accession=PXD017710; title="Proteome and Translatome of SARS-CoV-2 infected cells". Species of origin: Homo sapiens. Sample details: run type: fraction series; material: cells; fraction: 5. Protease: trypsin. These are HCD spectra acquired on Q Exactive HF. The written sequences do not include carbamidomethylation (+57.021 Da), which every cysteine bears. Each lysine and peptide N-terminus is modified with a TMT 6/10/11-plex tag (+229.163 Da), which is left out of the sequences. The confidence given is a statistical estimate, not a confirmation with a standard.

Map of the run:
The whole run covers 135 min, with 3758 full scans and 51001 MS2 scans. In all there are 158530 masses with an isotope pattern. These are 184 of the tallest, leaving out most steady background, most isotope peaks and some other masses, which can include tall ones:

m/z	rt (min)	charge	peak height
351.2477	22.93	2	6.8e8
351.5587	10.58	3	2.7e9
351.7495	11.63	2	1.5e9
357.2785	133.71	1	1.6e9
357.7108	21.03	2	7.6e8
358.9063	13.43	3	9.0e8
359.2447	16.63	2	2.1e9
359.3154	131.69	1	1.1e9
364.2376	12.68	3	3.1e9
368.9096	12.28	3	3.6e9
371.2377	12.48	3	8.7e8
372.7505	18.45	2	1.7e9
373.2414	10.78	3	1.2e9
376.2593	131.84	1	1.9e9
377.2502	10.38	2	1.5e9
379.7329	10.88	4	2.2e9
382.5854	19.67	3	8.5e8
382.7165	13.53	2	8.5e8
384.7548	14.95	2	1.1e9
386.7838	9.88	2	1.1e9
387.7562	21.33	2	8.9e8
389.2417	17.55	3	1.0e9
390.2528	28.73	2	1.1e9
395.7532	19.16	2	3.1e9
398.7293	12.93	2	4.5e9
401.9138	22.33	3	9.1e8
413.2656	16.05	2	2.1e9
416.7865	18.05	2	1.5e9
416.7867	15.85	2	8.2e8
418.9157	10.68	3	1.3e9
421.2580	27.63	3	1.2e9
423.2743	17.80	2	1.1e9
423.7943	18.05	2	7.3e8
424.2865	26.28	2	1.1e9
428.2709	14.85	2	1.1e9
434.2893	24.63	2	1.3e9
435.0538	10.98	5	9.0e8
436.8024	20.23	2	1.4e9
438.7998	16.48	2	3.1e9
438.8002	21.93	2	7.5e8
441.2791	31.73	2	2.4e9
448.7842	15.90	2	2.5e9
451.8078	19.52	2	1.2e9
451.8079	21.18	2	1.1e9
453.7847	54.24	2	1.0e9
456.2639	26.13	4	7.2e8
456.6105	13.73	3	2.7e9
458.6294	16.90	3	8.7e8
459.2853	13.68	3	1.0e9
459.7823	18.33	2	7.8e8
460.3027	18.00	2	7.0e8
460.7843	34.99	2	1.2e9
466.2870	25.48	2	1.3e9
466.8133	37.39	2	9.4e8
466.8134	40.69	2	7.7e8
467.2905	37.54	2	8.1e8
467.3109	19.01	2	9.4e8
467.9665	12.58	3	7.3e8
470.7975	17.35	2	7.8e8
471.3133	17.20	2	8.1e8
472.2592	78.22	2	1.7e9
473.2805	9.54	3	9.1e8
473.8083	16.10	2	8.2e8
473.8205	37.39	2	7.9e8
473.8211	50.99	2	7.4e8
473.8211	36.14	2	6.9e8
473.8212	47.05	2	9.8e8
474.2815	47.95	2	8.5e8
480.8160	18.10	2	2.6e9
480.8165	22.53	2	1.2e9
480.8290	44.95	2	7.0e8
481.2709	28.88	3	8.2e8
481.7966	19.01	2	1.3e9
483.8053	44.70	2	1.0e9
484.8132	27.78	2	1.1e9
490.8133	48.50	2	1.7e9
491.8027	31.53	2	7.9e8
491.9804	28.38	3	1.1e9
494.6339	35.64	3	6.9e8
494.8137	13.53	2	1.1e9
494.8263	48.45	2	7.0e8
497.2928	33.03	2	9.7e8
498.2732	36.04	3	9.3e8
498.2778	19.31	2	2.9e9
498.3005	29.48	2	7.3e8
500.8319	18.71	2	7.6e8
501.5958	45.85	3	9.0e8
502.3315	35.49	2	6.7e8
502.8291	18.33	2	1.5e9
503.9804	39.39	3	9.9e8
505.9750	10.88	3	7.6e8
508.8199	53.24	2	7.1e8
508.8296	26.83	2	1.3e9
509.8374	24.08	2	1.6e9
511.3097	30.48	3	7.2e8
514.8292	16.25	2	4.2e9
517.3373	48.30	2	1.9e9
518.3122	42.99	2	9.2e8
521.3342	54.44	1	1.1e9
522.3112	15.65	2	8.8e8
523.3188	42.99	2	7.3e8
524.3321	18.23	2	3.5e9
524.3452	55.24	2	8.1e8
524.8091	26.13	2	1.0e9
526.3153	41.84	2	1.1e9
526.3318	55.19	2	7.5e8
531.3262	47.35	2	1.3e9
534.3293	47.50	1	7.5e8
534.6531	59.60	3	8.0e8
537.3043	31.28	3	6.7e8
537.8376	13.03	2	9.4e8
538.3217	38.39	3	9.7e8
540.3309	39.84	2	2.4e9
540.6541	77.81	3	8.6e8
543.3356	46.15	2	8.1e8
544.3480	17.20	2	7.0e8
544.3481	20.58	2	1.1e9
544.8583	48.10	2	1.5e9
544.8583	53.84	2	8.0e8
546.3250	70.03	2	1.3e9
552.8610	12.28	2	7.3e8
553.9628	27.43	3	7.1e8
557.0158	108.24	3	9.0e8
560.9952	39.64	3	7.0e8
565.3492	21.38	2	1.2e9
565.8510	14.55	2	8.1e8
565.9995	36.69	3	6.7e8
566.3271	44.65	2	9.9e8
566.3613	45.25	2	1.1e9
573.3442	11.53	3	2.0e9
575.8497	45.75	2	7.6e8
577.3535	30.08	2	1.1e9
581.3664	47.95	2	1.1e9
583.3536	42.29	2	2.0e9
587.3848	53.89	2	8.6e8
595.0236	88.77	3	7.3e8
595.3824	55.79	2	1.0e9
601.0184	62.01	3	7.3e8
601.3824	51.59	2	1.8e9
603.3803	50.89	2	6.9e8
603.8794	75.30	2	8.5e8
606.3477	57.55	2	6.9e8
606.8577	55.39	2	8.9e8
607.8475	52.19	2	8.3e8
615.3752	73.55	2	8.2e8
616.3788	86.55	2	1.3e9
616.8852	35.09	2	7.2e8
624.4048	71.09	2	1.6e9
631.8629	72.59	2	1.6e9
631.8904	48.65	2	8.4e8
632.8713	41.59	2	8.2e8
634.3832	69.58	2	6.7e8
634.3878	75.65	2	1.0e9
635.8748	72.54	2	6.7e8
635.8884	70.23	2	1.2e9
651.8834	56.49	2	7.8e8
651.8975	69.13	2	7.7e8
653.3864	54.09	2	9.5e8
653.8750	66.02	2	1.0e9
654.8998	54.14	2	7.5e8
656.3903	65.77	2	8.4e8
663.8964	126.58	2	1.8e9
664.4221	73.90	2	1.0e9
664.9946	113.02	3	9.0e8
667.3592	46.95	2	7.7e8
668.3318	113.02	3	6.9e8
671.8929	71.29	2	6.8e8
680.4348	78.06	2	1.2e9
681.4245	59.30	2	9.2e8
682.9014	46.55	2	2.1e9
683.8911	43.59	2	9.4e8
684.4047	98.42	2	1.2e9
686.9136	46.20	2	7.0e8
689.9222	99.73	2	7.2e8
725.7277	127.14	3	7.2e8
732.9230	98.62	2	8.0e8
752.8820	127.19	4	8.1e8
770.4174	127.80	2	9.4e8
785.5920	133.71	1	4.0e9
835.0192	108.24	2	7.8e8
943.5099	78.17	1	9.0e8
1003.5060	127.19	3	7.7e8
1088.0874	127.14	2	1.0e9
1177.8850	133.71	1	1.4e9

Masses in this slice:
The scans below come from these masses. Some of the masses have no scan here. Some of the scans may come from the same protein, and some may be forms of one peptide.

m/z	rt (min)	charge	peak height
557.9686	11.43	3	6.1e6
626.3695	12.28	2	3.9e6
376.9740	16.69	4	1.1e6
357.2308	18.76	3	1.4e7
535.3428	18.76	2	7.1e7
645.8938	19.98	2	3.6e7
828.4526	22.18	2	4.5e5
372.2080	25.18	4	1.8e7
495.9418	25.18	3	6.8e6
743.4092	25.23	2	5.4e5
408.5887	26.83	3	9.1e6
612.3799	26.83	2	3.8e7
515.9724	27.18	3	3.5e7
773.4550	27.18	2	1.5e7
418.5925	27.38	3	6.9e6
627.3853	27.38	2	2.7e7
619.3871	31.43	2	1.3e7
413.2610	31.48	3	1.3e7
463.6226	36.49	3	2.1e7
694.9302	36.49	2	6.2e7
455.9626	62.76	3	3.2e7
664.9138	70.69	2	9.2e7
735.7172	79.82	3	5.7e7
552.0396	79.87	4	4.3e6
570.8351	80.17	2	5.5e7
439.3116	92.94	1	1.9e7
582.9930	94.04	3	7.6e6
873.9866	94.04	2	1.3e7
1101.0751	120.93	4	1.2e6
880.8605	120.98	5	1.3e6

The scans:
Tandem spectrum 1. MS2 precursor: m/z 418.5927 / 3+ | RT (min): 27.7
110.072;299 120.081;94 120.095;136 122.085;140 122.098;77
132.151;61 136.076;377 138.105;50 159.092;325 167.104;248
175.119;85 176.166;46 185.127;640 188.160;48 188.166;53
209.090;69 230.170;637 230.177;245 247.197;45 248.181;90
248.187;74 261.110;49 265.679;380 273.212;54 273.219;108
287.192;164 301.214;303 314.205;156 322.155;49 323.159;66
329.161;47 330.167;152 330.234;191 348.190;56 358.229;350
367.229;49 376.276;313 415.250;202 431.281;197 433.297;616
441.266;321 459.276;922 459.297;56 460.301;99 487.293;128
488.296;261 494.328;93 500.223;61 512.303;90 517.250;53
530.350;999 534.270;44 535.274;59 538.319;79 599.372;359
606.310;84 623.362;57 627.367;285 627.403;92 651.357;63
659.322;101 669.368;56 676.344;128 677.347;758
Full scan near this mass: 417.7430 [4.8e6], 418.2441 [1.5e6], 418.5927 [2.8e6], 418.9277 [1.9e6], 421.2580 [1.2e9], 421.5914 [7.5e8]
First choice: GATPAPPGK, 0.99
Annotation:
| m/z | ion |
|---|---|
| 376.276 | y1 +K |
| 433.297 | y2 +G |
| 530.350 | y3 +P |
| 265.679 | y3^2+ |
| 627.403 | y4 +P |
| 314.205 | y4^2+ |
| 287.192 | b1 +G |
| 358.229 | b2 +A |
| 459.276 | b3 +T |
| 627.367 | b5 +PA |
| 441.266 | b3-H2O |
| 538.319 | b4-H2O |
| 330.234 | a2 |
| 431.281 | a3 |
| 599.372 | a5 |
| 230.170 | cleaved tag |

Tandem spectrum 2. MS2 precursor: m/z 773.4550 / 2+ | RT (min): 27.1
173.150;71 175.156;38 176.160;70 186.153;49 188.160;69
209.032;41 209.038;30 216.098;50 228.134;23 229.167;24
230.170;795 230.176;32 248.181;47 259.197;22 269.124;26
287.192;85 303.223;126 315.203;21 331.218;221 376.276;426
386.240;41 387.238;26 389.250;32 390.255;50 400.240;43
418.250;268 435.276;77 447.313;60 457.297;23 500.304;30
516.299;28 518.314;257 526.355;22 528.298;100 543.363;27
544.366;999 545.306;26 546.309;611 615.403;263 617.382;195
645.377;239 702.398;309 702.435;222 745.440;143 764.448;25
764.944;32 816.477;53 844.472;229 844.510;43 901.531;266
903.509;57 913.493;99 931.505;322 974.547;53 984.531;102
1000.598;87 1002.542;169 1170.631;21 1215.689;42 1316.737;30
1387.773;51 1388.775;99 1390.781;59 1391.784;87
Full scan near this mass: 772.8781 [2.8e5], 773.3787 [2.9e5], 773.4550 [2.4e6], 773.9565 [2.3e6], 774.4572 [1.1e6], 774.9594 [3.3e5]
First choice: TSQVGAASAPAK, 0.99
Annotation:
| m/z | ion |
|---|---|
| 376.276 | y1 +K |
| 447.313 | y2 +A |
| 544.366 | y3 +P |
| 615.403 | y4 +A |
| 702.435 | y5 +S |
| 387.238 | y6^2+ +A |
| 844.510 | y7 +A |
| 901.531 | y8 +G |
| 1000.598 | y9 +V |
| 1215.689 | y11 +SQ |
| 331.218 | b1 +T |
| 418.250 | b2 +S |
| 546.309 | b3 +Q |
| 645.377 | b4 +V |
| 702.398 | b5 +G |
| 844.472 | b7 +AA |
| 931.505 | b8 +S |
| 1002.542 | b9 +A |
| 1170.631 | b11 +PA |
| 526.355 | y3-H2O |
| 400.240 | b2-H2O |
| 528.298 | b3-H2O |
| 913.493 | b8-H2O |
| 984.531 | b9-H2O |
| 303.223 | a1 |
| 390.255 | a2 |
| 518.314 | a3 |
| 617.382 | a4 |
| 816.477 | a7 |
| 903.509 | a8 |
| 974.547 | a9 |
| 764.448 | p-H2O^2+ |
| 764.944 | p-NH3^2+ |
| 216.098 | internal-SQ |
| 228.134 | internal-QV |
| 230.170 | cleaved tag |

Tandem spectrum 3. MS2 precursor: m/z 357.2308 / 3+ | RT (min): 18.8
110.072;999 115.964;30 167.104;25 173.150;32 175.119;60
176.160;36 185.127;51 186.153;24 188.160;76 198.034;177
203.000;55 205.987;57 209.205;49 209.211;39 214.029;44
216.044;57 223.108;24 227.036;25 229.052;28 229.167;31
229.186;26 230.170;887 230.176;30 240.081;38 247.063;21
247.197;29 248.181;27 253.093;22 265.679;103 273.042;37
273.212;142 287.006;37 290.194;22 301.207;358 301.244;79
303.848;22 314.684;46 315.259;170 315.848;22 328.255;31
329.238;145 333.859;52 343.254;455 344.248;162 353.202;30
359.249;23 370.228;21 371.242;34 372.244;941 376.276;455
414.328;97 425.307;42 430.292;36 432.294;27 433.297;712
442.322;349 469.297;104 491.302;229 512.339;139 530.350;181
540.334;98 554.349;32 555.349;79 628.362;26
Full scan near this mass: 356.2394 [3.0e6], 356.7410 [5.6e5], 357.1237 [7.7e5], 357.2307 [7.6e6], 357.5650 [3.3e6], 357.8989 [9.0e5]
First choice: AAPAPGK, 0.99
Annotation:
| m/z | ion |
|---|---|
| 376.276 | y1 +K |
| 433.297 | y2 +G |
| 530.350 | y3 +P |
| 265.679 | y3^2+ |
| 301.207 | b1 +A |
| 372.244 | b2 +A |
| 469.297 | b3 +P |
| 540.334 | b4 +A |
| 359.249 | y1-NH3 |
| 512.339 | y3-H2O |
| 273.212 | a1 |
| 344.248 | a2 |
| 230.170 | cleaved tag |

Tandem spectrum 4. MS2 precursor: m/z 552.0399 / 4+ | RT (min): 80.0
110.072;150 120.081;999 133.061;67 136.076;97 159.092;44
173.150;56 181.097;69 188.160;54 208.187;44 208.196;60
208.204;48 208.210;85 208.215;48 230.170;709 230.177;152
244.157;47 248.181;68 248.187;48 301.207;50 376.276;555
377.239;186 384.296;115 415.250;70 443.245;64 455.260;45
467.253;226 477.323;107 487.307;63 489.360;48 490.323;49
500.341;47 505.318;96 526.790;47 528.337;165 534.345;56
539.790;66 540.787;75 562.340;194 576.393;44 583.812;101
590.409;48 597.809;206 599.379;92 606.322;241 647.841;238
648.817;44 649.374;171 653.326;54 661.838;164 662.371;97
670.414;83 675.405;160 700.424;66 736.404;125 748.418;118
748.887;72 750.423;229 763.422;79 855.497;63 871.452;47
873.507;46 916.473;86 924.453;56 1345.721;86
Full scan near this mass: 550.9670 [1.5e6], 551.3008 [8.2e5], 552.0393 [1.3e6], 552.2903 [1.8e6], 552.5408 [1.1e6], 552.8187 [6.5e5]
First choice: FLGDRDFNQFSSGEK, 0.99
Annotation:
| m/z | ion |
|---|---|
| 376.276 | y1 +K |
| 505.318 | y2 +E |
| 562.340 | y3 +G |
| 649.374 | y4 +S |
| 736.404 | y5 +S |
| 377.239 | b1 +F |
| 490.323 | b2 +L |
| 662.371 | b4 +GD |
| 467.253 | b6^2+ +RD |
| 540.787 | b7^2+ +F |
| 597.809 | b8^2+ +N |
| 661.838 | b9^2+ +Q |
| 487.307 | y2-H2O |
| 244.157 | y2-H2O^2+ |
| 916.473 | b6-NH3 |
| 653.326 | b9-NH3^2+ |
| 120.081 | imm(F) |
| 230.170 | cleaved tag |

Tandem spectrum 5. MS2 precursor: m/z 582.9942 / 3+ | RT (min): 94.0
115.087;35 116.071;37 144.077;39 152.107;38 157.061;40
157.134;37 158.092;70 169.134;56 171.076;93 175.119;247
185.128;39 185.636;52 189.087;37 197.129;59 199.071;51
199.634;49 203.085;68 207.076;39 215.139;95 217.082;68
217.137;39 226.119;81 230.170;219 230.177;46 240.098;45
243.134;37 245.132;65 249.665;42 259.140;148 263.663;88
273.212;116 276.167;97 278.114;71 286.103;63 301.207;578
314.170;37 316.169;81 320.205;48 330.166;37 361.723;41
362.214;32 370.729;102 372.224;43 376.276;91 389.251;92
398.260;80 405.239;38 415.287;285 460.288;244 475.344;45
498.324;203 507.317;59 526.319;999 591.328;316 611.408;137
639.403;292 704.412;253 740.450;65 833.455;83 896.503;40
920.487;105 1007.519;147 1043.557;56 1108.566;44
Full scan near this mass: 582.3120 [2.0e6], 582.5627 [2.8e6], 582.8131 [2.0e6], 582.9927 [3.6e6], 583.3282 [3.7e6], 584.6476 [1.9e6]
First choice: APQLTSSELMAITR, 0.99
Annotation:
| m/z | ion |
|---|---|
| 175.119 | y1 +R |
| 276.167 | y2 +T |
| 389.251 | y3 +I |
| 460.288 | y4 +A |
| 591.328 | y5 +M |
| 704.412 | y6 +L |
| 833.455 | y7 +E |
| 920.487 | y8 +S |
| 1007.519 | y9 +S |
| 1108.566 | y10 +T |
| 301.207 | b1 +A |
| 398.260 | b2 +P |
| 526.319 | b3 +Q |
| 639.403 | b4 +L |
| 740.450 | b5 +T |
| 1043.557 | b8 +SSE |
| 158.092 | y1-NH3 |
| 259.140 | y2-NH3 |
| 372.224 | y3-NH3 |
| 896.503 | b7-H2O |
| 273.212 | a1 |
| 498.324 | a3 |
| 611.408 | a4 |
| 157.134 | internal-AI-CO |
| 171.076 | internal-TS-H2O |
| 185.128 | internal-AI |
| 189.087 | internal-TS |
| 197.129 | internal-LT-H2O |
| 199.071 | internal-SE-H2O |
| 203.085 | internal-MA |
| 215.139 | internal-LT |
| 217.082 | internal-SE |
| 217.137 | internal-LM-CO |
| 226.119 | internal-PQ |
| 243.134 | internal-EL |
| 245.132 | internal-LM |
| 316.169 | internal-LMA |
| 330.166 | internal-SEL |
| 230.170 | cleaved tag |

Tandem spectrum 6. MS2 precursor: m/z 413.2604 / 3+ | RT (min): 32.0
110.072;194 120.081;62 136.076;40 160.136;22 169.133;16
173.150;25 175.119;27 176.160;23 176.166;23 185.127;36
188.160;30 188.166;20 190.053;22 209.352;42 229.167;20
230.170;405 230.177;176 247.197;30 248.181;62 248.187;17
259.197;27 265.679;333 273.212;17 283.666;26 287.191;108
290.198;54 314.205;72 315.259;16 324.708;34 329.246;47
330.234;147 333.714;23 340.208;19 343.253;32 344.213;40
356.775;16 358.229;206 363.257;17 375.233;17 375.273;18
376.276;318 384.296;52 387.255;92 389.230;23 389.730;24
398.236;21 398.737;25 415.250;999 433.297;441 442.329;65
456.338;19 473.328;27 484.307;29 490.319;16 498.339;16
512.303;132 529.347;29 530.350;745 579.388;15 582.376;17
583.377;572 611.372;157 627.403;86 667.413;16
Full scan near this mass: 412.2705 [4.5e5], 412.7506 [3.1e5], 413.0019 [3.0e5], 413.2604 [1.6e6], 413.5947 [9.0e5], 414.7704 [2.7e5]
First choice: GAGPVPPGK, 0.99
Annotation:
| m/z | ion |
|---|---|
| 376.276 | y1 +K |
| 433.297 | y2 +G |
| 530.350 | y3 +P |
| 265.679 | y3^2+ |
| 627.403 | y4 +P |
| 314.205 | y4^2+ |
| 287.191 | b1 +G |
| 358.229 | b2 +A |
| 415.250 | b3 +G |
| 512.303 | b4 +P |
| 611.372 | b5 +V |
| 259.197 | a1 |
| 330.234 | a2 |
| 387.255 | a3 |
| 484.307 | a4 |
| 583.377 | a5 |
| 230.170 | cleaved tag |

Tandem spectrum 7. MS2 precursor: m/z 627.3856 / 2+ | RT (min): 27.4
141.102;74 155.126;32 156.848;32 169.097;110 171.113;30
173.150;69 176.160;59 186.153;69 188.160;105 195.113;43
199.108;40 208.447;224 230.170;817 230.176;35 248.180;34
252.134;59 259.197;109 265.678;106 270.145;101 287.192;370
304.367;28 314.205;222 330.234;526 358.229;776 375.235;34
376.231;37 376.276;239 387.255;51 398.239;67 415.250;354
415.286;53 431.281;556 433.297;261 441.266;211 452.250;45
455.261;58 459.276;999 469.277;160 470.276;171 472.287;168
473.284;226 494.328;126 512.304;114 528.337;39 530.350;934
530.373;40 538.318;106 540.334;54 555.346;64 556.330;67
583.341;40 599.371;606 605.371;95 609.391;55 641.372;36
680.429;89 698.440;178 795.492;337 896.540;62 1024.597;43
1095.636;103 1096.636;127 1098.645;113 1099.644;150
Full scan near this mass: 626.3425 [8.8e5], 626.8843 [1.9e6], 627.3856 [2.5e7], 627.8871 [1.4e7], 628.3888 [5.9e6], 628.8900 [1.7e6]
Same neutral mass as scan 1, in a different charge state and at about the same time. Recurring here: scan 1's b1, b2, b3, y1, y2, y3 and y4^2+.
First choice: GATPAPPGK, 0.99
Annotation:
| m/z | ion |
|---|---|
| 376.276 | y1 +K |
| 433.297 | y2 +G |
| 530.350 | y3 +P |
| 314.205 | y4^2+ +P |
| 698.440 | y5 +A |
| 795.492 | y6 +P |
| 896.540 | y7 +T |
| 287.192 | b1 +G |
| 358.229 | b2 +A |
| 459.276 | b3 +T |
| 556.330 | b4 +P |
| 415.286 | y2-H2O |
| 609.391 | y4-H2O |
| 441.266 | b3-H2O |
| 538.318 | b4-H2O |
| 259.197 | a1 |
| 330.234 | a2 |
| 431.281 | a3 |
| 528.337 | a4 |
| 141.102 | internal-PA-CO |
| 169.097 | internal-PA |
| 171.113 | internal-TP-CO |
| 195.113 | internal-PP |
| 199.108 | internal-TP |
| 252.134 | internal-PPG |
| 270.145 | internal-ATP |
| 230.170 | cleaved tag |

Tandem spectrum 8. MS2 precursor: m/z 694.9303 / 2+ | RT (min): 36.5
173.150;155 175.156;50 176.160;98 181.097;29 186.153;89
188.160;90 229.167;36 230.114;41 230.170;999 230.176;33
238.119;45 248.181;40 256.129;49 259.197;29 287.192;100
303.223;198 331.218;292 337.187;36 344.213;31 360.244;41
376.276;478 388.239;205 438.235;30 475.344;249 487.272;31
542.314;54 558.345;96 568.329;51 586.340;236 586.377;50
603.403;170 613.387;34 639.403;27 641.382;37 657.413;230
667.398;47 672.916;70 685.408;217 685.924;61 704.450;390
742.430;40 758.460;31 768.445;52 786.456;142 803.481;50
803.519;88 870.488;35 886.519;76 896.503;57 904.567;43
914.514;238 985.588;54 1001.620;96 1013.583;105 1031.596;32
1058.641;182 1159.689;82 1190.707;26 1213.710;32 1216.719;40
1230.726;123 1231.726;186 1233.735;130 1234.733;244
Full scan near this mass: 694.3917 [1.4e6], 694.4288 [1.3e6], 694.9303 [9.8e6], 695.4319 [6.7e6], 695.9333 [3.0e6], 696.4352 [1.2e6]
First choice: TGPTVTQVK, 0.99
Annotation:
| m/z | ion |
|---|---|
| 376.276 | y1 +K |
| 475.344 | y2 +V |
| 603.403 | y3 +Q |
| 704.450 | y4 +T |
| 803.519 | y5 +V |
| 904.567 | y6 +T |
| 1001.620 | y7 +P |
| 1058.641 | y8 +G |
| 331.218 | b1 +T |
| 388.239 | b2 +G |
| 586.340 | b4 +PT |
| 685.408 | b5 +V |
| 786.456 | b6 +T |
| 914.514 | b7 +Q |
| 1013.583 | b8 +V |
| 586.377 | y3-NH3 |
| 344.213 | y4-NH3^2+ |
| 568.329 | b4-H2O |
| 667.398 | b5-H2O |
| 768.445 | b6-H2O |
| 896.503 | b7-H2O |
| 303.223 | a1 |
| 360.244 | a2 |
| 558.345 | a4 |
| 657.413 | a5 |
| 758.460 | a6 |
| 886.519 | a7 |
| 985.588 | a8 |
| 685.924 | p-H2O^2+ |
| 230.114 | internal-TQ |
| 238.119 | internal-GPT-H2O |
| 256.129 | internal-GPT |
| 230.170 | cleaved tag |

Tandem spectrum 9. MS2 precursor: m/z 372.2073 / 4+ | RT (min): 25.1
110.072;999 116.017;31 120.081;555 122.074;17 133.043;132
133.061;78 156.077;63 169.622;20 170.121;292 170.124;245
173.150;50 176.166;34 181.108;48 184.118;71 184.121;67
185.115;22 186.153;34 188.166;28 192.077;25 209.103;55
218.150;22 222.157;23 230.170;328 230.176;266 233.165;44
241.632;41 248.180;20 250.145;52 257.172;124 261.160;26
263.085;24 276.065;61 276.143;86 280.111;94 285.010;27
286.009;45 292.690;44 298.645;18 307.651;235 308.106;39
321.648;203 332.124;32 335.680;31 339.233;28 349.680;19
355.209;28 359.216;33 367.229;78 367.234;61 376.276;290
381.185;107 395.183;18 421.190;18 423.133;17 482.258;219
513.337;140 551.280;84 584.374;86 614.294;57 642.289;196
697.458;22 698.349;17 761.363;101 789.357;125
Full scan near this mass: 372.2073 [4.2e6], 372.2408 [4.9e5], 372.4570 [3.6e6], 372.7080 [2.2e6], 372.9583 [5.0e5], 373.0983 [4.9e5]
First choice: HN(deam)CFLAHK, 0.99
Annotation:
| m/z | ion |
|---|---|
| 376.276 | y1 +K |
| 513.337 | y2 +H |
| 257.172 | y2^2+ |
| 584.374 | y3 +A |
| 292.690 | y3^2+ |
| 697.458 | y4 +L |
| 367.229 | b1 +H |
| 184.118 | b1^2+ |
| 482.258 | b2 +N(deam) |
| 241.632 | b2^2+ |
| 642.289 | b3 +C |
| 321.648 | b3^2+ |
| 789.357 | b4 +F |
| 395.183 | b4^2+ |
| 339.233 | a1 |
| 614.294 | a3 |
| 761.363 | a4 |
| 181.108 | internal-AH-CO |
| 209.103 | internal-AH |
| 233.165 | internal-FL-CO |
| 261.160 | internal-FL |
| 276.065 | internal-N(deam)C |
| 280.111 | internal-CF-CO |
| 308.106 | internal-CF |
| 421.190 | internal-CFL |
| 423.133 | internal-N(deam)CF |
| 110.072 | imm(H) |
| 120.081 | imm(F) |
| 133.043 | imm(C(cam)) |
| 230.170 | cleaved tag |

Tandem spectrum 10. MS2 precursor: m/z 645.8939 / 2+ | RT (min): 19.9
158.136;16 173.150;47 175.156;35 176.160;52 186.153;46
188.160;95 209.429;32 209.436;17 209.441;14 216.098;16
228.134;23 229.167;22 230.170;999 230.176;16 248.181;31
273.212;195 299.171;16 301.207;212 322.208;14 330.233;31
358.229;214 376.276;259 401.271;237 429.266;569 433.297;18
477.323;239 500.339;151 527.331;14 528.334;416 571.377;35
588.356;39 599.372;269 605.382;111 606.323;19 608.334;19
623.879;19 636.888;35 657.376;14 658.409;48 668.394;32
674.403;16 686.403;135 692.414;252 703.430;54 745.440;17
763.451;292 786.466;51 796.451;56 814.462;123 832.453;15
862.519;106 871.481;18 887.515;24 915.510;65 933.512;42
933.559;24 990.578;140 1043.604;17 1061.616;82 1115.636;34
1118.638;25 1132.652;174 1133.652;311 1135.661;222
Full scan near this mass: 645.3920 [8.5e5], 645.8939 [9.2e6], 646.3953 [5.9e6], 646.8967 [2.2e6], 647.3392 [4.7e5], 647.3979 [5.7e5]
First choice: AGAVASQTK, 0.99
Annotation:
| m/z | ion |
|---|---|
| 376.276 | y1 +K |
| 477.323 | y2 +T |
| 605.382 | y3 +Q |
| 692.414 | y4 +S |
| 763.451 | y5 +A |
| 862.519 | y6 +V |
| 933.559 | y7 +A |
| 990.578 | y8 +G |
| 301.207 | b1 +A |
| 358.229 | b2 +G |
| 429.266 | b3 +A |
| 528.334 | b4 +V |
| 599.372 | b5 +A |
| 686.403 | b6 +S |
| 814.462 | b7 +Q |
| 915.510 | b8 +T |
| 588.356 | y3-NH3 |
| 674.403 | y4-H2O |
| 745.440 | y5-H2O |
| 668.394 | b6-H2O |
| 796.451 | b7-H2O |
| 273.212 | a1 |
| 330.233 | a2 |
| 401.271 | a3 |
| 500.339 | a4 |
| 571.377 | a5 |
| 658.409 | a6 |
| 786.466 | a7 |
| 887.515 | a8 |
| 636.888 | p-H2O^2+ |
| 216.098 | internal-SQ |
| 228.134 | internal-GAV |
| 299.171 | internal-GAVA |
| 230.170 | cleaved tag |

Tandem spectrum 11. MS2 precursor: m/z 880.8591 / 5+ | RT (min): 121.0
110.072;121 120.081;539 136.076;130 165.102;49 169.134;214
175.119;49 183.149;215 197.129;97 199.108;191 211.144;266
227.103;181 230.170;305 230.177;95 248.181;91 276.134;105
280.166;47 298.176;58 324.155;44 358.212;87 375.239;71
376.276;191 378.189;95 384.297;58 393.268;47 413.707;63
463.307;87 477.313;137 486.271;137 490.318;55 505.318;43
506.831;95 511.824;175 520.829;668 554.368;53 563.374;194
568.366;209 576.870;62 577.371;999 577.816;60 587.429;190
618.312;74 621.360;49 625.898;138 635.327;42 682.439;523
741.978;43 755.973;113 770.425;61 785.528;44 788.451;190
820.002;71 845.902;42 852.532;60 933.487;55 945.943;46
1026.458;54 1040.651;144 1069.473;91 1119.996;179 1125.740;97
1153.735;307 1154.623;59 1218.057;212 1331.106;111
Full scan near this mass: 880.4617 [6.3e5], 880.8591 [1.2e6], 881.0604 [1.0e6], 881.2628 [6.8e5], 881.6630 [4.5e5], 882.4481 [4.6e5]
First choice: KPTPASIPLFQVPEPVTSCEAYEEDRETFMNK picked at isotope +2, 0.99
Annotation:
| m/z | ion |
|---|---|
| 376.276 | y1 +K |
| 490.318 | y2 +N |
| 621.360 | y3 +M |
| 1154.623 | y7 |
| 577.816 | y7^2+ |
| 635.327 | y8^2+ +D |
| 845.902 | y11^2+ +YEE |
| 945.943 | y13^2+ +EA |
| 1069.473 | y15^2+ +SC |
| 1119.996 | y16^2+ +T |
| 1218.057 | y18^2+ +PV |
| 1331.106 | y20^2+ +PE |
| 587.429 | b1 +K |
| 785.528 | b3 +PT |
| 393.268 | b3^2+ |
| 477.313 | b5^2+ +PA |
| 1040.651 | b6 +S |
| 520.829 | b6^2+ |
| 1153.735 | b7 +I |
| 577.371 | b7^2+ |
| 625.898 | b8^2+ +P |
| 682.439 | b9^2+ +L |
| 755.973 | b10^2+ +F |
| 820.002 | b11^2+ +Q |
| 511.824 | b6-H2O^2+ |
| 568.366 | b7-H2O^2+ |
| 1125.740 | a7 |
| 169.134 | internal-VP-CO |
| 183.149 | internal-IP-CO |
| 197.129 | internal-VP |
| 199.108 | internal-PT |
| 211.144 | internal-IP |
| 227.103 | internal-PE |
| 276.134 | internal-FQ |
| 280.166 | internal-SIP-H2O |
| 298.176 | internal-SIP |
| 324.155 | internal-PEP |
| 358.212 | internal-PLF |
| 486.271 | internal-PLFQ |
| 120.081 | imm(F) |
| 136.076 | imm(Y) |
| 230.170 | cleaved tag |

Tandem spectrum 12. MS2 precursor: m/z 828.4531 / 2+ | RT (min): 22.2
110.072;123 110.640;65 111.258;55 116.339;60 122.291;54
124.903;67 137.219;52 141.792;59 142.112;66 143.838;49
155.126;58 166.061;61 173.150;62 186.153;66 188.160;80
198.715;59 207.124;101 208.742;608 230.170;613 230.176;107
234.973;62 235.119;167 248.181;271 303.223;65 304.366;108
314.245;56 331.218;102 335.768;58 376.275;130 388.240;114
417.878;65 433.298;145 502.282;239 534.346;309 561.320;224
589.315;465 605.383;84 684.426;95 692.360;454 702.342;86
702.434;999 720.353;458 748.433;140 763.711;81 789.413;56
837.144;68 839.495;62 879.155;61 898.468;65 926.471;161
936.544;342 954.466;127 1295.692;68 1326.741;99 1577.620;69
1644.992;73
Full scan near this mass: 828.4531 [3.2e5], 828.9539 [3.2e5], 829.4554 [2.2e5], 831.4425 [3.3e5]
First choice: TGNSMPHPATGK, 0.99
Annotation:
| m/z | ion |
|---|---|
| 376.275 | y1 +K |
| 433.298 | y2 +G |
| 534.346 | y3 +T |
| 605.383 | y4 +A |
| 702.434 | y5 +P |
| 839.495 | y6 +H |
| 936.544 | y7 +P |
| 331.218 | b1 +T |
| 388.240 | b2 +G |
| 502.282 | b3 +N |
| 589.315 | b4 +S |
| 720.353 | b5 +M |
| 954.466 | b7 +PH |
| 684.426 | y5-H2O |
| 702.342 | b5-H2O |
| 303.223 | a1 |
| 561.320 | a4 |
| 692.360 | a5 |
| 926.471 | a7 |
| 207.124 | internal-PH-CO |
| 235.119 | internal-PH |
| 110.072 | imm(H) |
| 230.170 | cleaved tag |

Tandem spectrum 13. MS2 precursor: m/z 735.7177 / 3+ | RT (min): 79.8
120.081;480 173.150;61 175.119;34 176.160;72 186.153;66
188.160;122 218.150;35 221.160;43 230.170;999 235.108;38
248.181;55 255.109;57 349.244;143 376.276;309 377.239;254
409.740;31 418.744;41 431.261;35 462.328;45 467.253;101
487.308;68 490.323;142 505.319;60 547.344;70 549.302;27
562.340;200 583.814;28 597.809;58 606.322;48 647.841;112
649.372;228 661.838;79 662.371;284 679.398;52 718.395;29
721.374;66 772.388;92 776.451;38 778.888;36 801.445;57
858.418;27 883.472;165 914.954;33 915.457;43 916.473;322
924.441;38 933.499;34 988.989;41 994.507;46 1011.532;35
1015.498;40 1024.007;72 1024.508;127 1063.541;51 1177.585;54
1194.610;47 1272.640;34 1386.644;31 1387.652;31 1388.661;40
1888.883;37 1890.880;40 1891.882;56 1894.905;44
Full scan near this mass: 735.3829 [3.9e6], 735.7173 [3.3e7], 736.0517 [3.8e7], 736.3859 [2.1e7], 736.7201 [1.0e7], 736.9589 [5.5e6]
Same neutral mass as scan 4, at another charge and at about the same time. Recurring here: scan 4's b4, b6^2+, b8^2+, b9^2+, y1, y2, y3 and y4.
First choice: FLGDRDFNQFSSGEK, 0.99
Annotation:
| m/z | ion |
|---|---|
| 376.276 | y1 +K |
| 505.319 | y2 +E |
| 562.340 | y3 +G |
| 649.372 | y4 +S |
| 883.472 | y6 +FS |
| 1011.532 | y7 +Q |
| 1272.640 | y9 +FN |
| 772.388 | y11^2+ +RD |
| 858.418 | y13^2+ +GD |
| 914.954 | y14^2+ +L |
| 377.239 | b1 +F |
| 490.323 | b2 +L |
| 547.344 | b3 +G |
| 662.371 | b4 +D |
| 409.740 | b5^2+ +R |
| 933.499 | b6 +D |
| 467.253 | b6^2+ |
| 1194.610 | b8 +FN |
| 597.809 | b8^2+ |
| 661.838 | b9^2+ +Q |
| 778.888 | b11^2+ +FS |
| 487.308 | y2-H2O |
| 718.395 | y5-H2O |
| 994.507 | y7-NH3 |
| 801.445 | b5-NH3 |
| 916.473 | b6-NH3 |
| 1063.541 | b7-NH3 |
| 1177.585 | b8-NH3 |
| 349.244 | a1 |
| 462.328 | a2 |
| 235.108 | internal-FS |
| 120.081 | imm(F) |
| 230.170 | cleaved tag |
| 915.457 | y14^2+ isotope |

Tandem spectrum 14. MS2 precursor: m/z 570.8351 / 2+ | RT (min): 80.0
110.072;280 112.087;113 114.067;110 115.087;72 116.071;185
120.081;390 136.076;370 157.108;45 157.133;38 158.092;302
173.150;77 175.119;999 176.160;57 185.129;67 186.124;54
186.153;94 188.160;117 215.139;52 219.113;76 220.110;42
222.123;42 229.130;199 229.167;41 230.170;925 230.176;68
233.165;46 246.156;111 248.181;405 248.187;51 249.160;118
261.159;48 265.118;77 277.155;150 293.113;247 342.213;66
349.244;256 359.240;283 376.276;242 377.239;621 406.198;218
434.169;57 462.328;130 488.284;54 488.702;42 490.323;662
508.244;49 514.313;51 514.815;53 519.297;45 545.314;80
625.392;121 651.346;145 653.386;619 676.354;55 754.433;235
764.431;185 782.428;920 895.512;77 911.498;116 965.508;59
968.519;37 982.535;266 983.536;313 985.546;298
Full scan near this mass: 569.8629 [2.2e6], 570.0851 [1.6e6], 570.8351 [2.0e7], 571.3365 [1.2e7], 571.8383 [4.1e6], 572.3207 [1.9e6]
First choice: FIYEIAR, 0.99
Annotation:
| m/z | ion |
|---|---|
| 175.119 | y1 +R |
| 246.156 | y2 +A |
| 359.240 | y3 +I |
| 488.284 | y4 +E |
| 651.346 | y5 +Y |
| 764.431 | y6 +I |
| 377.239 | b1 +F |
| 490.323 | b2 +I |
| 653.386 | b3 +Y |
| 782.428 | b4 +E |
| 895.512 | b5 +I |
| 157.108 | y1-H2O |
| 158.092 | y1-NH3 |
| 229.130 | y2-NH3 |
| 342.213 | y3-NH3 |
| 349.244 | a1 |
| 462.328 | a2 |
| 625.392 | a3 |
| 754.433 | a4 |
| 157.133 | internal-IA-CO |
| 185.129 | internal-IA |
| 249.160 | internal-IY-CO |
| 265.118 | internal-YE-CO |
| 277.155 | internal-IY |
| 293.113 | internal-YE |
| 406.198 | internal-IYE |
| 112.087 | imm(R-NH3) |
| 120.081 | imm(F) |
| 136.076 | imm(Y) |
| 230.170 | cleaved tag |

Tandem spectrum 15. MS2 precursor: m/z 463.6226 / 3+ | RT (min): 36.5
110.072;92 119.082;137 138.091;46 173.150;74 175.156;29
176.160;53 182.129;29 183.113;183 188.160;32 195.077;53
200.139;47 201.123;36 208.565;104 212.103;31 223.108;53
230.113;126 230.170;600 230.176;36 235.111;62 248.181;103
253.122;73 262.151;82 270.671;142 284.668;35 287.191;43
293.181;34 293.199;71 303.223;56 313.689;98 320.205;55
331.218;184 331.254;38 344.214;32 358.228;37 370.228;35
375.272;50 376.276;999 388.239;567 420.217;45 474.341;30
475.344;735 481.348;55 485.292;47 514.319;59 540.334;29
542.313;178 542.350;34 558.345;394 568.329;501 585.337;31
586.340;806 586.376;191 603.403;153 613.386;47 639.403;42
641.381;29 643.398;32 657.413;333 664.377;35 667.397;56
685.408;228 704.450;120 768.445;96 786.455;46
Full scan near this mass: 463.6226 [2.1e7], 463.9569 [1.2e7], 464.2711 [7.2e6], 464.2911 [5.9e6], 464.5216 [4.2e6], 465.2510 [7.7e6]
The same neutral mass as scan 8, at another charge and at about the same time. The peaks in common include scan 8's b2, b4, b5, b6, y1, y2, y3 and y4.
First choice: TGPTVTQVK, 0.99
Annotation:
| m/z | ion |
|---|---|
| 376.276 | y1 +K |
| 475.344 | y2 +V |
| 603.403 | y3 +Q |
| 704.450 | y4 +T |
| 331.218 | b1 +T |
| 388.239 | b2 +G |
| 485.292 | b3 +P |
| 586.340 | b4 +T |
| 685.408 | b5 +V |
| 786.455 | b6 +T |
| 586.376 | y3-NH3 |
| 344.214 | y4-NH3^2+ |
| 370.228 | b2-H2O |
| 568.329 | b4-H2O |
| 667.397 | b5-H2O |
| 768.445 | b6-H2O |
| 303.223 | a1 |
| 558.345 | a4 |
| 657.413 | a5 |
| 183.113 | internal-TV-H2O |
| 201.123 | internal-TV |
| 212.103 | internal-TQ-H2O |
| 230.113 | internal-TQ |
| 230.170 | cleaved tag |

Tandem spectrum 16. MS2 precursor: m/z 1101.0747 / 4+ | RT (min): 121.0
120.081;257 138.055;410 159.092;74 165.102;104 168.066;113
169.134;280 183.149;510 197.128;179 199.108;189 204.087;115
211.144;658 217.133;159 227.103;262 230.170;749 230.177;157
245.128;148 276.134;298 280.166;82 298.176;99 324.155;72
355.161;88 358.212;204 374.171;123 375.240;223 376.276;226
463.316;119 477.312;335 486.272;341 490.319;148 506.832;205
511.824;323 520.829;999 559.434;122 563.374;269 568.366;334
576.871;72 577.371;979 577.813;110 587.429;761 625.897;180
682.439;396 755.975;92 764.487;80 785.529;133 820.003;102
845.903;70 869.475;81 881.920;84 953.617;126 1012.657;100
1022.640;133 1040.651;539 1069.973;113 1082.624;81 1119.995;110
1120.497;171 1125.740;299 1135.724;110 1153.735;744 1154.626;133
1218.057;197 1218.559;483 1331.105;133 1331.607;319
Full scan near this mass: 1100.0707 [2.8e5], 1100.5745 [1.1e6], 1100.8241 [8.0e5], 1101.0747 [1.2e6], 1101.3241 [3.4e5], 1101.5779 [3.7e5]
First choice: KPTPASIPLFQVPEPVTSCEAYEEDRETFMNK picked at isotope +3, 0.99
Annotation:
| m/z | ion |
|---|---|
| 376.276 | y1 +K |
| 490.319 | y2 +N |
| 869.475 | y5 +TFM |
| 1154.626 | y7 +RE |
| 577.813 | y7^2+ |
| 845.903 | y11^2+ |
| 1119.995 | y16^2+ |
| 1218.057 | y18^2+ +PV |
| 1331.105 | y20^2+ +PE |
| 587.429 | b1 +K |
| 785.529 | b3 +PT |
| 953.617 | b5 +PA |
| 477.312 | b5^2+ |
| 1040.651 | b6 +S |
| 520.829 | b6^2+ |
| 1153.735 | b7 +I |
| 577.371 | b7^2+ |
| 625.897 | b8^2+ +P |
| 682.439 | b9^2+ +L |
| 755.975 | b10^2+ +F |
| 820.003 | b11^2+ +Q |
| 1022.640 | b6-H2O |
| 511.824 | b6-H2O^2+ |
| 1135.724 | b7-H2O |
| 568.366 | b7-H2O^2+ |
| 559.434 | a1 |
| 1012.657 | a6 |
| 1125.740 | a7 |
| 169.134 | internal-VP-CO |
| 183.149 | internal-IP-CO |
| 197.128 | internal-VP |
| 199.108 | internal-PT |
| 211.144 | internal-IP |
| 227.103 | internal-PE |
| 276.134 | internal-FQ |
| 280.166 | internal-SIP-H2O |
| 298.176 | internal-SIP |
| 324.155 | internal-PEP |
| 358.212 | internal-PLF |
| 486.272 | internal-PLFQ |
| 120.081 | imm(F) |
| 230.170 | cleaved tag |
| 1120.497 | y16^2+ isotope |
| 1218.559 | y18^2+ isotope |
| 1331.607 | y20^2+ isotope |

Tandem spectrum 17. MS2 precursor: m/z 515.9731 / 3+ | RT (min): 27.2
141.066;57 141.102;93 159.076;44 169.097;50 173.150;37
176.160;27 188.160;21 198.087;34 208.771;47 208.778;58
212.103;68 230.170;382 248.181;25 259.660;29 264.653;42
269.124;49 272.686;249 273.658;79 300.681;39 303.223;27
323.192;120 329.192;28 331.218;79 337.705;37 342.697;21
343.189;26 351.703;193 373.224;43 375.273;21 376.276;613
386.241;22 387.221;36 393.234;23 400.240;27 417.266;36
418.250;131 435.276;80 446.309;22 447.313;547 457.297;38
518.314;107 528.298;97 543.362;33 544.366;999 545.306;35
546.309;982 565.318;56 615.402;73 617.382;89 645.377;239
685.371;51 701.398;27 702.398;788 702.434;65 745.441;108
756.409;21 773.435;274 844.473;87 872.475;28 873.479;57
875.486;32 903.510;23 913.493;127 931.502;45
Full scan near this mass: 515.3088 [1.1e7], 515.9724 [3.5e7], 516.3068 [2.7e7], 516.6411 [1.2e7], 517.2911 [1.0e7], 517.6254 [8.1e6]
Same neutral mass as scan 2, in a different charge state and at about the same time. The peaks in common include that scan's b5, b7, b8, y1, y2, y3, y4 and y5.
First choice: TSQVGAASAPAK, 0.99
Annotation:
| m/z | ion |
|---|---|
| 376.276 | y1 +K |
| 447.313 | y2 +A |
| 544.366 | y3 +P |
| 272.686 | y3^2+ |
| 615.402 | y4 +A |
| 702.434 | y5 +S |
| 331.218 | b1 +T |
| 418.250 | b2 +S |
| 546.309 | b3 +Q |
| 645.377 | b4 +V |
| 702.398 | b5 +G |
| 773.435 | b6 +A |
| 844.473 | b7 +A |
| 931.502 | b8 +S |
| 400.240 | b2-H2O |
| 528.298 | b3-H2O |
| 685.371 | b5-NH3 |
| 756.409 | b6-NH3 |
| 913.493 | b8-H2O |
| 303.223 | a1 |
| 518.314 | a3 |
| 617.382 | a4 |
| 745.441 | a6 |
| 903.510 | a8 |
| 141.066 | internal-AS-H2O |
| 141.102 | internal-AP-CO |
| 159.076 | internal-AS |
| 169.097 | internal-AP |
| 230.170 | cleaved tag |

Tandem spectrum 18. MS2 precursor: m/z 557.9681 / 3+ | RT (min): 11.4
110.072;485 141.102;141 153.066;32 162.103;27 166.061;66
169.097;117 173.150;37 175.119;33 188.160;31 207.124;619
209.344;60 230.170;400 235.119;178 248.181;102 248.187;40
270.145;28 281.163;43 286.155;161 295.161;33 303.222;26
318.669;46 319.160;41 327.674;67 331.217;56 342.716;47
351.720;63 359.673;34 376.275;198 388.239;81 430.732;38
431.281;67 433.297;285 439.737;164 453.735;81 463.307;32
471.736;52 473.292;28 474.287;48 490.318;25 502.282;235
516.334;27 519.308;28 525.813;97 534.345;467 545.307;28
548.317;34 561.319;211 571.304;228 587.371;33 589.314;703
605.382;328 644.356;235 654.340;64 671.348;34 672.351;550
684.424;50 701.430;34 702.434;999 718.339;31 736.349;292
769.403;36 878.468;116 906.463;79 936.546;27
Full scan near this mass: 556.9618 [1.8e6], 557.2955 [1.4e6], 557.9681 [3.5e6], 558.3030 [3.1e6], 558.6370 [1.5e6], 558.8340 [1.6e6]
Relative to scan 12, this peptide measures about 15.99 Da heavier. The peaks in common include scan 12's b3, b4, y1, y2, y3, y4, y5 and y7. Moved by the same mass: scan 12's b5 to 736.349.
First choice: TGNSM(ox)PHPATGK, 0.99
Annotation:
| m/z | ion |
|---|---|
| 376.275 | y1 +K |
| 433.297 | y2 +G |
| 534.345 | y3 +T |
| 605.382 | y4 +A |
| 702.434 | y5 +P |
| 351.720 | y5^2+ |
| 936.546 | y7 +PH |
| 671.348 | y11^2+ |
| 331.217 | b1 +T |
| 388.239 | b2 +G |
| 502.282 | b3 +N |
| 589.314 | b4 +S |
| 736.349 | b5 +M(ox) |
| 516.334 | y3-H2O |
| 587.371 | y4-H2O |
| 684.424 | y5-H2O |
| 342.716 | y5-H2O^2+ |
| 571.304 | b4-H2O |
| 672.351 | b5-CH4SO |
| 718.339 | b5-H2O |
| 769.403 | b6-CH4SO |
| 906.463 | b7-CH4SO |
| 303.222 | a1 |
| 474.287 | a3 |
| 561.319 | a4 |
| 141.102 | internal-PA-CO |
| 169.097 | internal-PA |
| 207.124 | internal-PH-CO |
| 235.119 | internal-PH |
| 270.145 | internal-PAT |
| 110.072 | imm(H) |
| 230.170 | cleaved tag |

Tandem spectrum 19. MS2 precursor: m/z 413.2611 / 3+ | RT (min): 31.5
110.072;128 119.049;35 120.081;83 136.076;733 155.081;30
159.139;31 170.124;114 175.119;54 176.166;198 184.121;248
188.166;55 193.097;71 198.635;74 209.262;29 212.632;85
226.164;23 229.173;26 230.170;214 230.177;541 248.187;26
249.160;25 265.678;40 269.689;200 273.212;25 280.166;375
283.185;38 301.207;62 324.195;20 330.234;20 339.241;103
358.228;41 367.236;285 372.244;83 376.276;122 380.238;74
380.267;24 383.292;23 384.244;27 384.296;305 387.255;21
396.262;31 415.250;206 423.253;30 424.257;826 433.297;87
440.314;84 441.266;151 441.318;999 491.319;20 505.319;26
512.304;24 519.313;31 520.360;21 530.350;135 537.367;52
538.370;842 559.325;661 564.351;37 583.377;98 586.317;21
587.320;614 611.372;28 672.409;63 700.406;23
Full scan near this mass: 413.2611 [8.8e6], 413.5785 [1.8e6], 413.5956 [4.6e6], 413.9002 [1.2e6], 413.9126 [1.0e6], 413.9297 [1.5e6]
The same precursor as scan 6. The peaks in common include that scan's b2, b3, b4, b5, y1, y2, y3 and y3^2+.
First choice: GAGPVPPGK, 0.90
Annotation:
| m/z | ion |
|---|---|
| 376.276 | y1 +K |
| 433.297 | y2 +G |
| 530.350 | y3 +P |
| 265.678 | y3^2+ |
| 358.228 | b2 +GA |
| 415.250 | b3 +G |
| 512.304 | b4 +P |
| 611.372 | b5 +V |
| 330.234 | a2 |
| 387.255 | a3 |
| 583.377 | a5 |
| 230.170 | cleaved tag |

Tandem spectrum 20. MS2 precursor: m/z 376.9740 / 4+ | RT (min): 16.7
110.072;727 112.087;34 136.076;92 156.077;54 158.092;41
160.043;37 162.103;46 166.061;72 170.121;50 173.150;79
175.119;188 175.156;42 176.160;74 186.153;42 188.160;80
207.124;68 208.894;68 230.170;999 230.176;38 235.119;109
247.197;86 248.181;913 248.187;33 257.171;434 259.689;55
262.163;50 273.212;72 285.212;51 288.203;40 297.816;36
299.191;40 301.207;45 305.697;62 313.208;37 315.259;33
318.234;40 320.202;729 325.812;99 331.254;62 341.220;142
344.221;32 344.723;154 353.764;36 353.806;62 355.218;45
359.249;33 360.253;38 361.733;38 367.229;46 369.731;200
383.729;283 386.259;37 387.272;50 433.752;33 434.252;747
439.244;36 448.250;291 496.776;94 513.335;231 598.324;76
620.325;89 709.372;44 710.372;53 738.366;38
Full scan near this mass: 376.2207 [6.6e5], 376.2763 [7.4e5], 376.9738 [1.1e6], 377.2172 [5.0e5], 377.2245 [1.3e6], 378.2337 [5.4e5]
First choice: unassigned

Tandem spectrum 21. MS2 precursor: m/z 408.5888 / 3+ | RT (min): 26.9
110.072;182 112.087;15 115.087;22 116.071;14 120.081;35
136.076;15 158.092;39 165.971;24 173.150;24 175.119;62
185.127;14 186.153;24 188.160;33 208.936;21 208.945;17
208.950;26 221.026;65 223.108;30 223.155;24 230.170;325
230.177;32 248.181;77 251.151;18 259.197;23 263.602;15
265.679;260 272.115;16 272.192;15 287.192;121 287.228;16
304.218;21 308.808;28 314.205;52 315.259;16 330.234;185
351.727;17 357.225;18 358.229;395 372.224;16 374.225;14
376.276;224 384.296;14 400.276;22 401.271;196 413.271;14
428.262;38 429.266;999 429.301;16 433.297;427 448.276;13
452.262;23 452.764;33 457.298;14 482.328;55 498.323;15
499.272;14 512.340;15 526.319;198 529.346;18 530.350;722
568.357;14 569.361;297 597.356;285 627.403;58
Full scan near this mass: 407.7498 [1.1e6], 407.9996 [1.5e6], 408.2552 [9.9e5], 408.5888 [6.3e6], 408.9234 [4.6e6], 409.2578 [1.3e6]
First choice: GAAPAPPGK, 0.99
Annotation:
| m/z | ion |
|---|---|
| 376.276 | y1 +K |
| 433.297 | y2 +G |
| 530.350 | y3 +P |
| 265.679 | y3^2+ |
| 627.403 | y4 +P |
| 314.205 | y4^2+ |
| 287.192 | b1 +G |
| 358.229 | b2 +A |
| 429.266 | b3 +A |
| 526.319 | b4 +P |
| 597.356 | b5 +A |
| 512.340 | y3-H2O |
| 259.197 | a1 |
| 330.234 | a2 |
| 401.271 | a3 |
| 498.323 | a4 |
| 569.361 | a5 |
| 230.170 | cleaved tag |

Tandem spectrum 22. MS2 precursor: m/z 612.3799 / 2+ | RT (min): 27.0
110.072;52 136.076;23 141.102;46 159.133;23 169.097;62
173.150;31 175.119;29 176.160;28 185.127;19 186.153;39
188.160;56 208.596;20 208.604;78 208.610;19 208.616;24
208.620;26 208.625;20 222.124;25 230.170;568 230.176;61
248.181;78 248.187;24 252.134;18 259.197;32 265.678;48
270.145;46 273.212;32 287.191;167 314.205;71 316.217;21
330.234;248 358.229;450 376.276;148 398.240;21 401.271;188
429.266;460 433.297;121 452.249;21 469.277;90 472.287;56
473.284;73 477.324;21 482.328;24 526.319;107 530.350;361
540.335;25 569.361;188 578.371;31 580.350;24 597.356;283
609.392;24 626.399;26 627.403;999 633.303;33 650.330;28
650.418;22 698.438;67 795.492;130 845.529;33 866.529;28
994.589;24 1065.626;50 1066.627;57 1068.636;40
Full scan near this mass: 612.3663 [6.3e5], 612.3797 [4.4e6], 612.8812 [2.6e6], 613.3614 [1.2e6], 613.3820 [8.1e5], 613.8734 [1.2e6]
Same neutral mass as scan 21, at another charge and at about the same time. Shared peaks include that scan's b3, b4, b5, y1, y2, y3, y4 and y4^2+.
First choice: GAAPAPPGK, 0.99
Annotation:
| m/z | ion |
|---|---|
| 376.276 | y1 +K |
| 433.297 | y2 +G |
| 530.350 | y3 +P |
| 627.403 | y4 +P |
| 314.205 | y4^2+ |
| 698.438 | y5 +A |
| 795.492 | y6 +P |
| 866.529 | y7 +A |
| 287.191 | b1 +G |
| 358.229 | b2 +A |
| 429.266 | b3 +A |
| 526.319 | b4 +P |
| 597.356 | b5 +A |
| 609.392 | y4-H2O |
| 259.197 | a1 |
| 330.234 | a2 |
| 401.271 | a3 |
| 569.361 | a5 |
| 141.102 | internal-AP-CO |
| 169.097 | internal-AP |
| 252.134 | internal-PPG |
| 230.170 | cleaved tag |

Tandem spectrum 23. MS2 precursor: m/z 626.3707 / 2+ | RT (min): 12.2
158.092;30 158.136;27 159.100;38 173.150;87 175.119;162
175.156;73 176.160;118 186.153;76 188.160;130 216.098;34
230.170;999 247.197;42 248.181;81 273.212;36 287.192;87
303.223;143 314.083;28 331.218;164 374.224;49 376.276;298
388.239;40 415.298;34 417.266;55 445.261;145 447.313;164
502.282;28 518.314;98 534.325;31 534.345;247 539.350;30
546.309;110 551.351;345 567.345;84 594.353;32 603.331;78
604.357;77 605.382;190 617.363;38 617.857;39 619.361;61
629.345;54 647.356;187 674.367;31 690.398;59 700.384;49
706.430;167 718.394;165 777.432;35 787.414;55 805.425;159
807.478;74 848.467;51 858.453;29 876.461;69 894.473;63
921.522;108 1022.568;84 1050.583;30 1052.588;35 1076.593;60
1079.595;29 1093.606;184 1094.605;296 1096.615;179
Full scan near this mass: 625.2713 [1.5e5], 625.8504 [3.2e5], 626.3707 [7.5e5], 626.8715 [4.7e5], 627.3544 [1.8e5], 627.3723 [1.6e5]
First choice: TNTTASAK, 0.99
Annotation:
| m/z | ion |
|---|---|
| 376.276 | y1 +K |
| 447.313 | y2 +A |
| 534.345 | y3 +S |
| 605.382 | y4 +A |
| 706.430 | y5 +T |
| 807.478 | y6 +T |
| 921.522 | y7 +N |
| 331.218 | b1 +T |
| 445.261 | b2 +N |
| 546.309 | b3 +T |
| 647.356 | b4 +T |
| 718.394 | b5 +A |
| 805.425 | b6 +S |
| 876.461 | b7 +A |
| 629.345 | b4-H2O |
| 700.384 | b5-H2O |
| 787.414 | b6-H2O |
| 858.453 | b7-H2O |
| 303.223 | a1 |
| 417.266 | a2 |
| 518.314 | a3 |
| 619.361 | a4 |
| 690.398 | a5 |
| 777.432 | a6 |
| 848.467 | a7 |
| 617.363 | p-H2O^2+ |
| 617.857 | p-NH3^2+ |
| 216.098 | internal-NT |
| 230.170 | cleaved tag |

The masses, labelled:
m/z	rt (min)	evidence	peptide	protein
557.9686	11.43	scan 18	TGNSM(ox)PHPATGK	TCOF1
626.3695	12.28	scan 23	TNTTASAK	TCOF1
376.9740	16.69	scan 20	unknown	-
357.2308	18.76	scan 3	AAPAPGK	TCOF1
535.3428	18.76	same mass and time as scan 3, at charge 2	AAPAPGK	TCOF1
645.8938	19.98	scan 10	AGAVASQTK	TCOF1
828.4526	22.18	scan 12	TGNSMPHPATGK	TCOF1
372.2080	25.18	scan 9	HN(deam)CFLAHK	AFP
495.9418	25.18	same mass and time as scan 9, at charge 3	HN(deam)CFLAHK	AFP
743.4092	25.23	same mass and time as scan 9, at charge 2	HN(deam)CFLAHK	AFP
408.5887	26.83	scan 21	GAAPAPPGK	TCOF1
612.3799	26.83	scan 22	GAAPAPPGK	TCOF1
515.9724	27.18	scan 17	TSQVGAASAPAK	TCOF1
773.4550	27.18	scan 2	TSQVGAASAPAK	TCOF1
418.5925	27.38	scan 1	GATPAPPGK	TCOF1
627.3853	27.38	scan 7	GATPAPPGK	TCOF1
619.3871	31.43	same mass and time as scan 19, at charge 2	GAGPVPPGK	TCOF1
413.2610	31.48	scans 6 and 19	GAGPVPPGK	TCOF1
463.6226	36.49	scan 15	TGPTVTQVK	TCOF1
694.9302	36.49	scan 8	TGPTVTQVK	TCOF1
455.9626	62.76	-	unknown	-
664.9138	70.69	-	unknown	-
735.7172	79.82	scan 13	FLGDRDFNQFSSGEK	AFP
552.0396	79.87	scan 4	FLGDRDFNQFSSGEK	AFP
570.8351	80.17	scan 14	FIYEIAR	AFP
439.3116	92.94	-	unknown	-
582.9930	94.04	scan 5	APQLTSSELMAITR	AFP
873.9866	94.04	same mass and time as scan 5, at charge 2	APQLTSSELMAITR	AFP
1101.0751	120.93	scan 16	KPTPASIPLFQVPEPVTSCEAYEEDRETFMNK picked at isotope +3	AFP
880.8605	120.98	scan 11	KPTPASIPLFQVPEPVTSCEAYEEDRETFMNK picked at isotope +2	AFP

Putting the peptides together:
- Scans 1, 2, 3, 6, 7, 8, 10, 12, 15, 17, 18, 19, 21, 22 and 23: 9 peptides of Treacle protein (TCOF1, Q13428). These scans cover residues 135-146, 238-244, 314-331, 368-379, 385-393, 520-528, 648-655 and 747-755 of its 1488 residues.
- Scans 4, 5, 9, 11, 13, 14 and 16: 5 peptides of Alpha-fetoprotein (AFP, P02771). These scans cover residues 122-168, 333-347 and 439-452 of its 609 residues.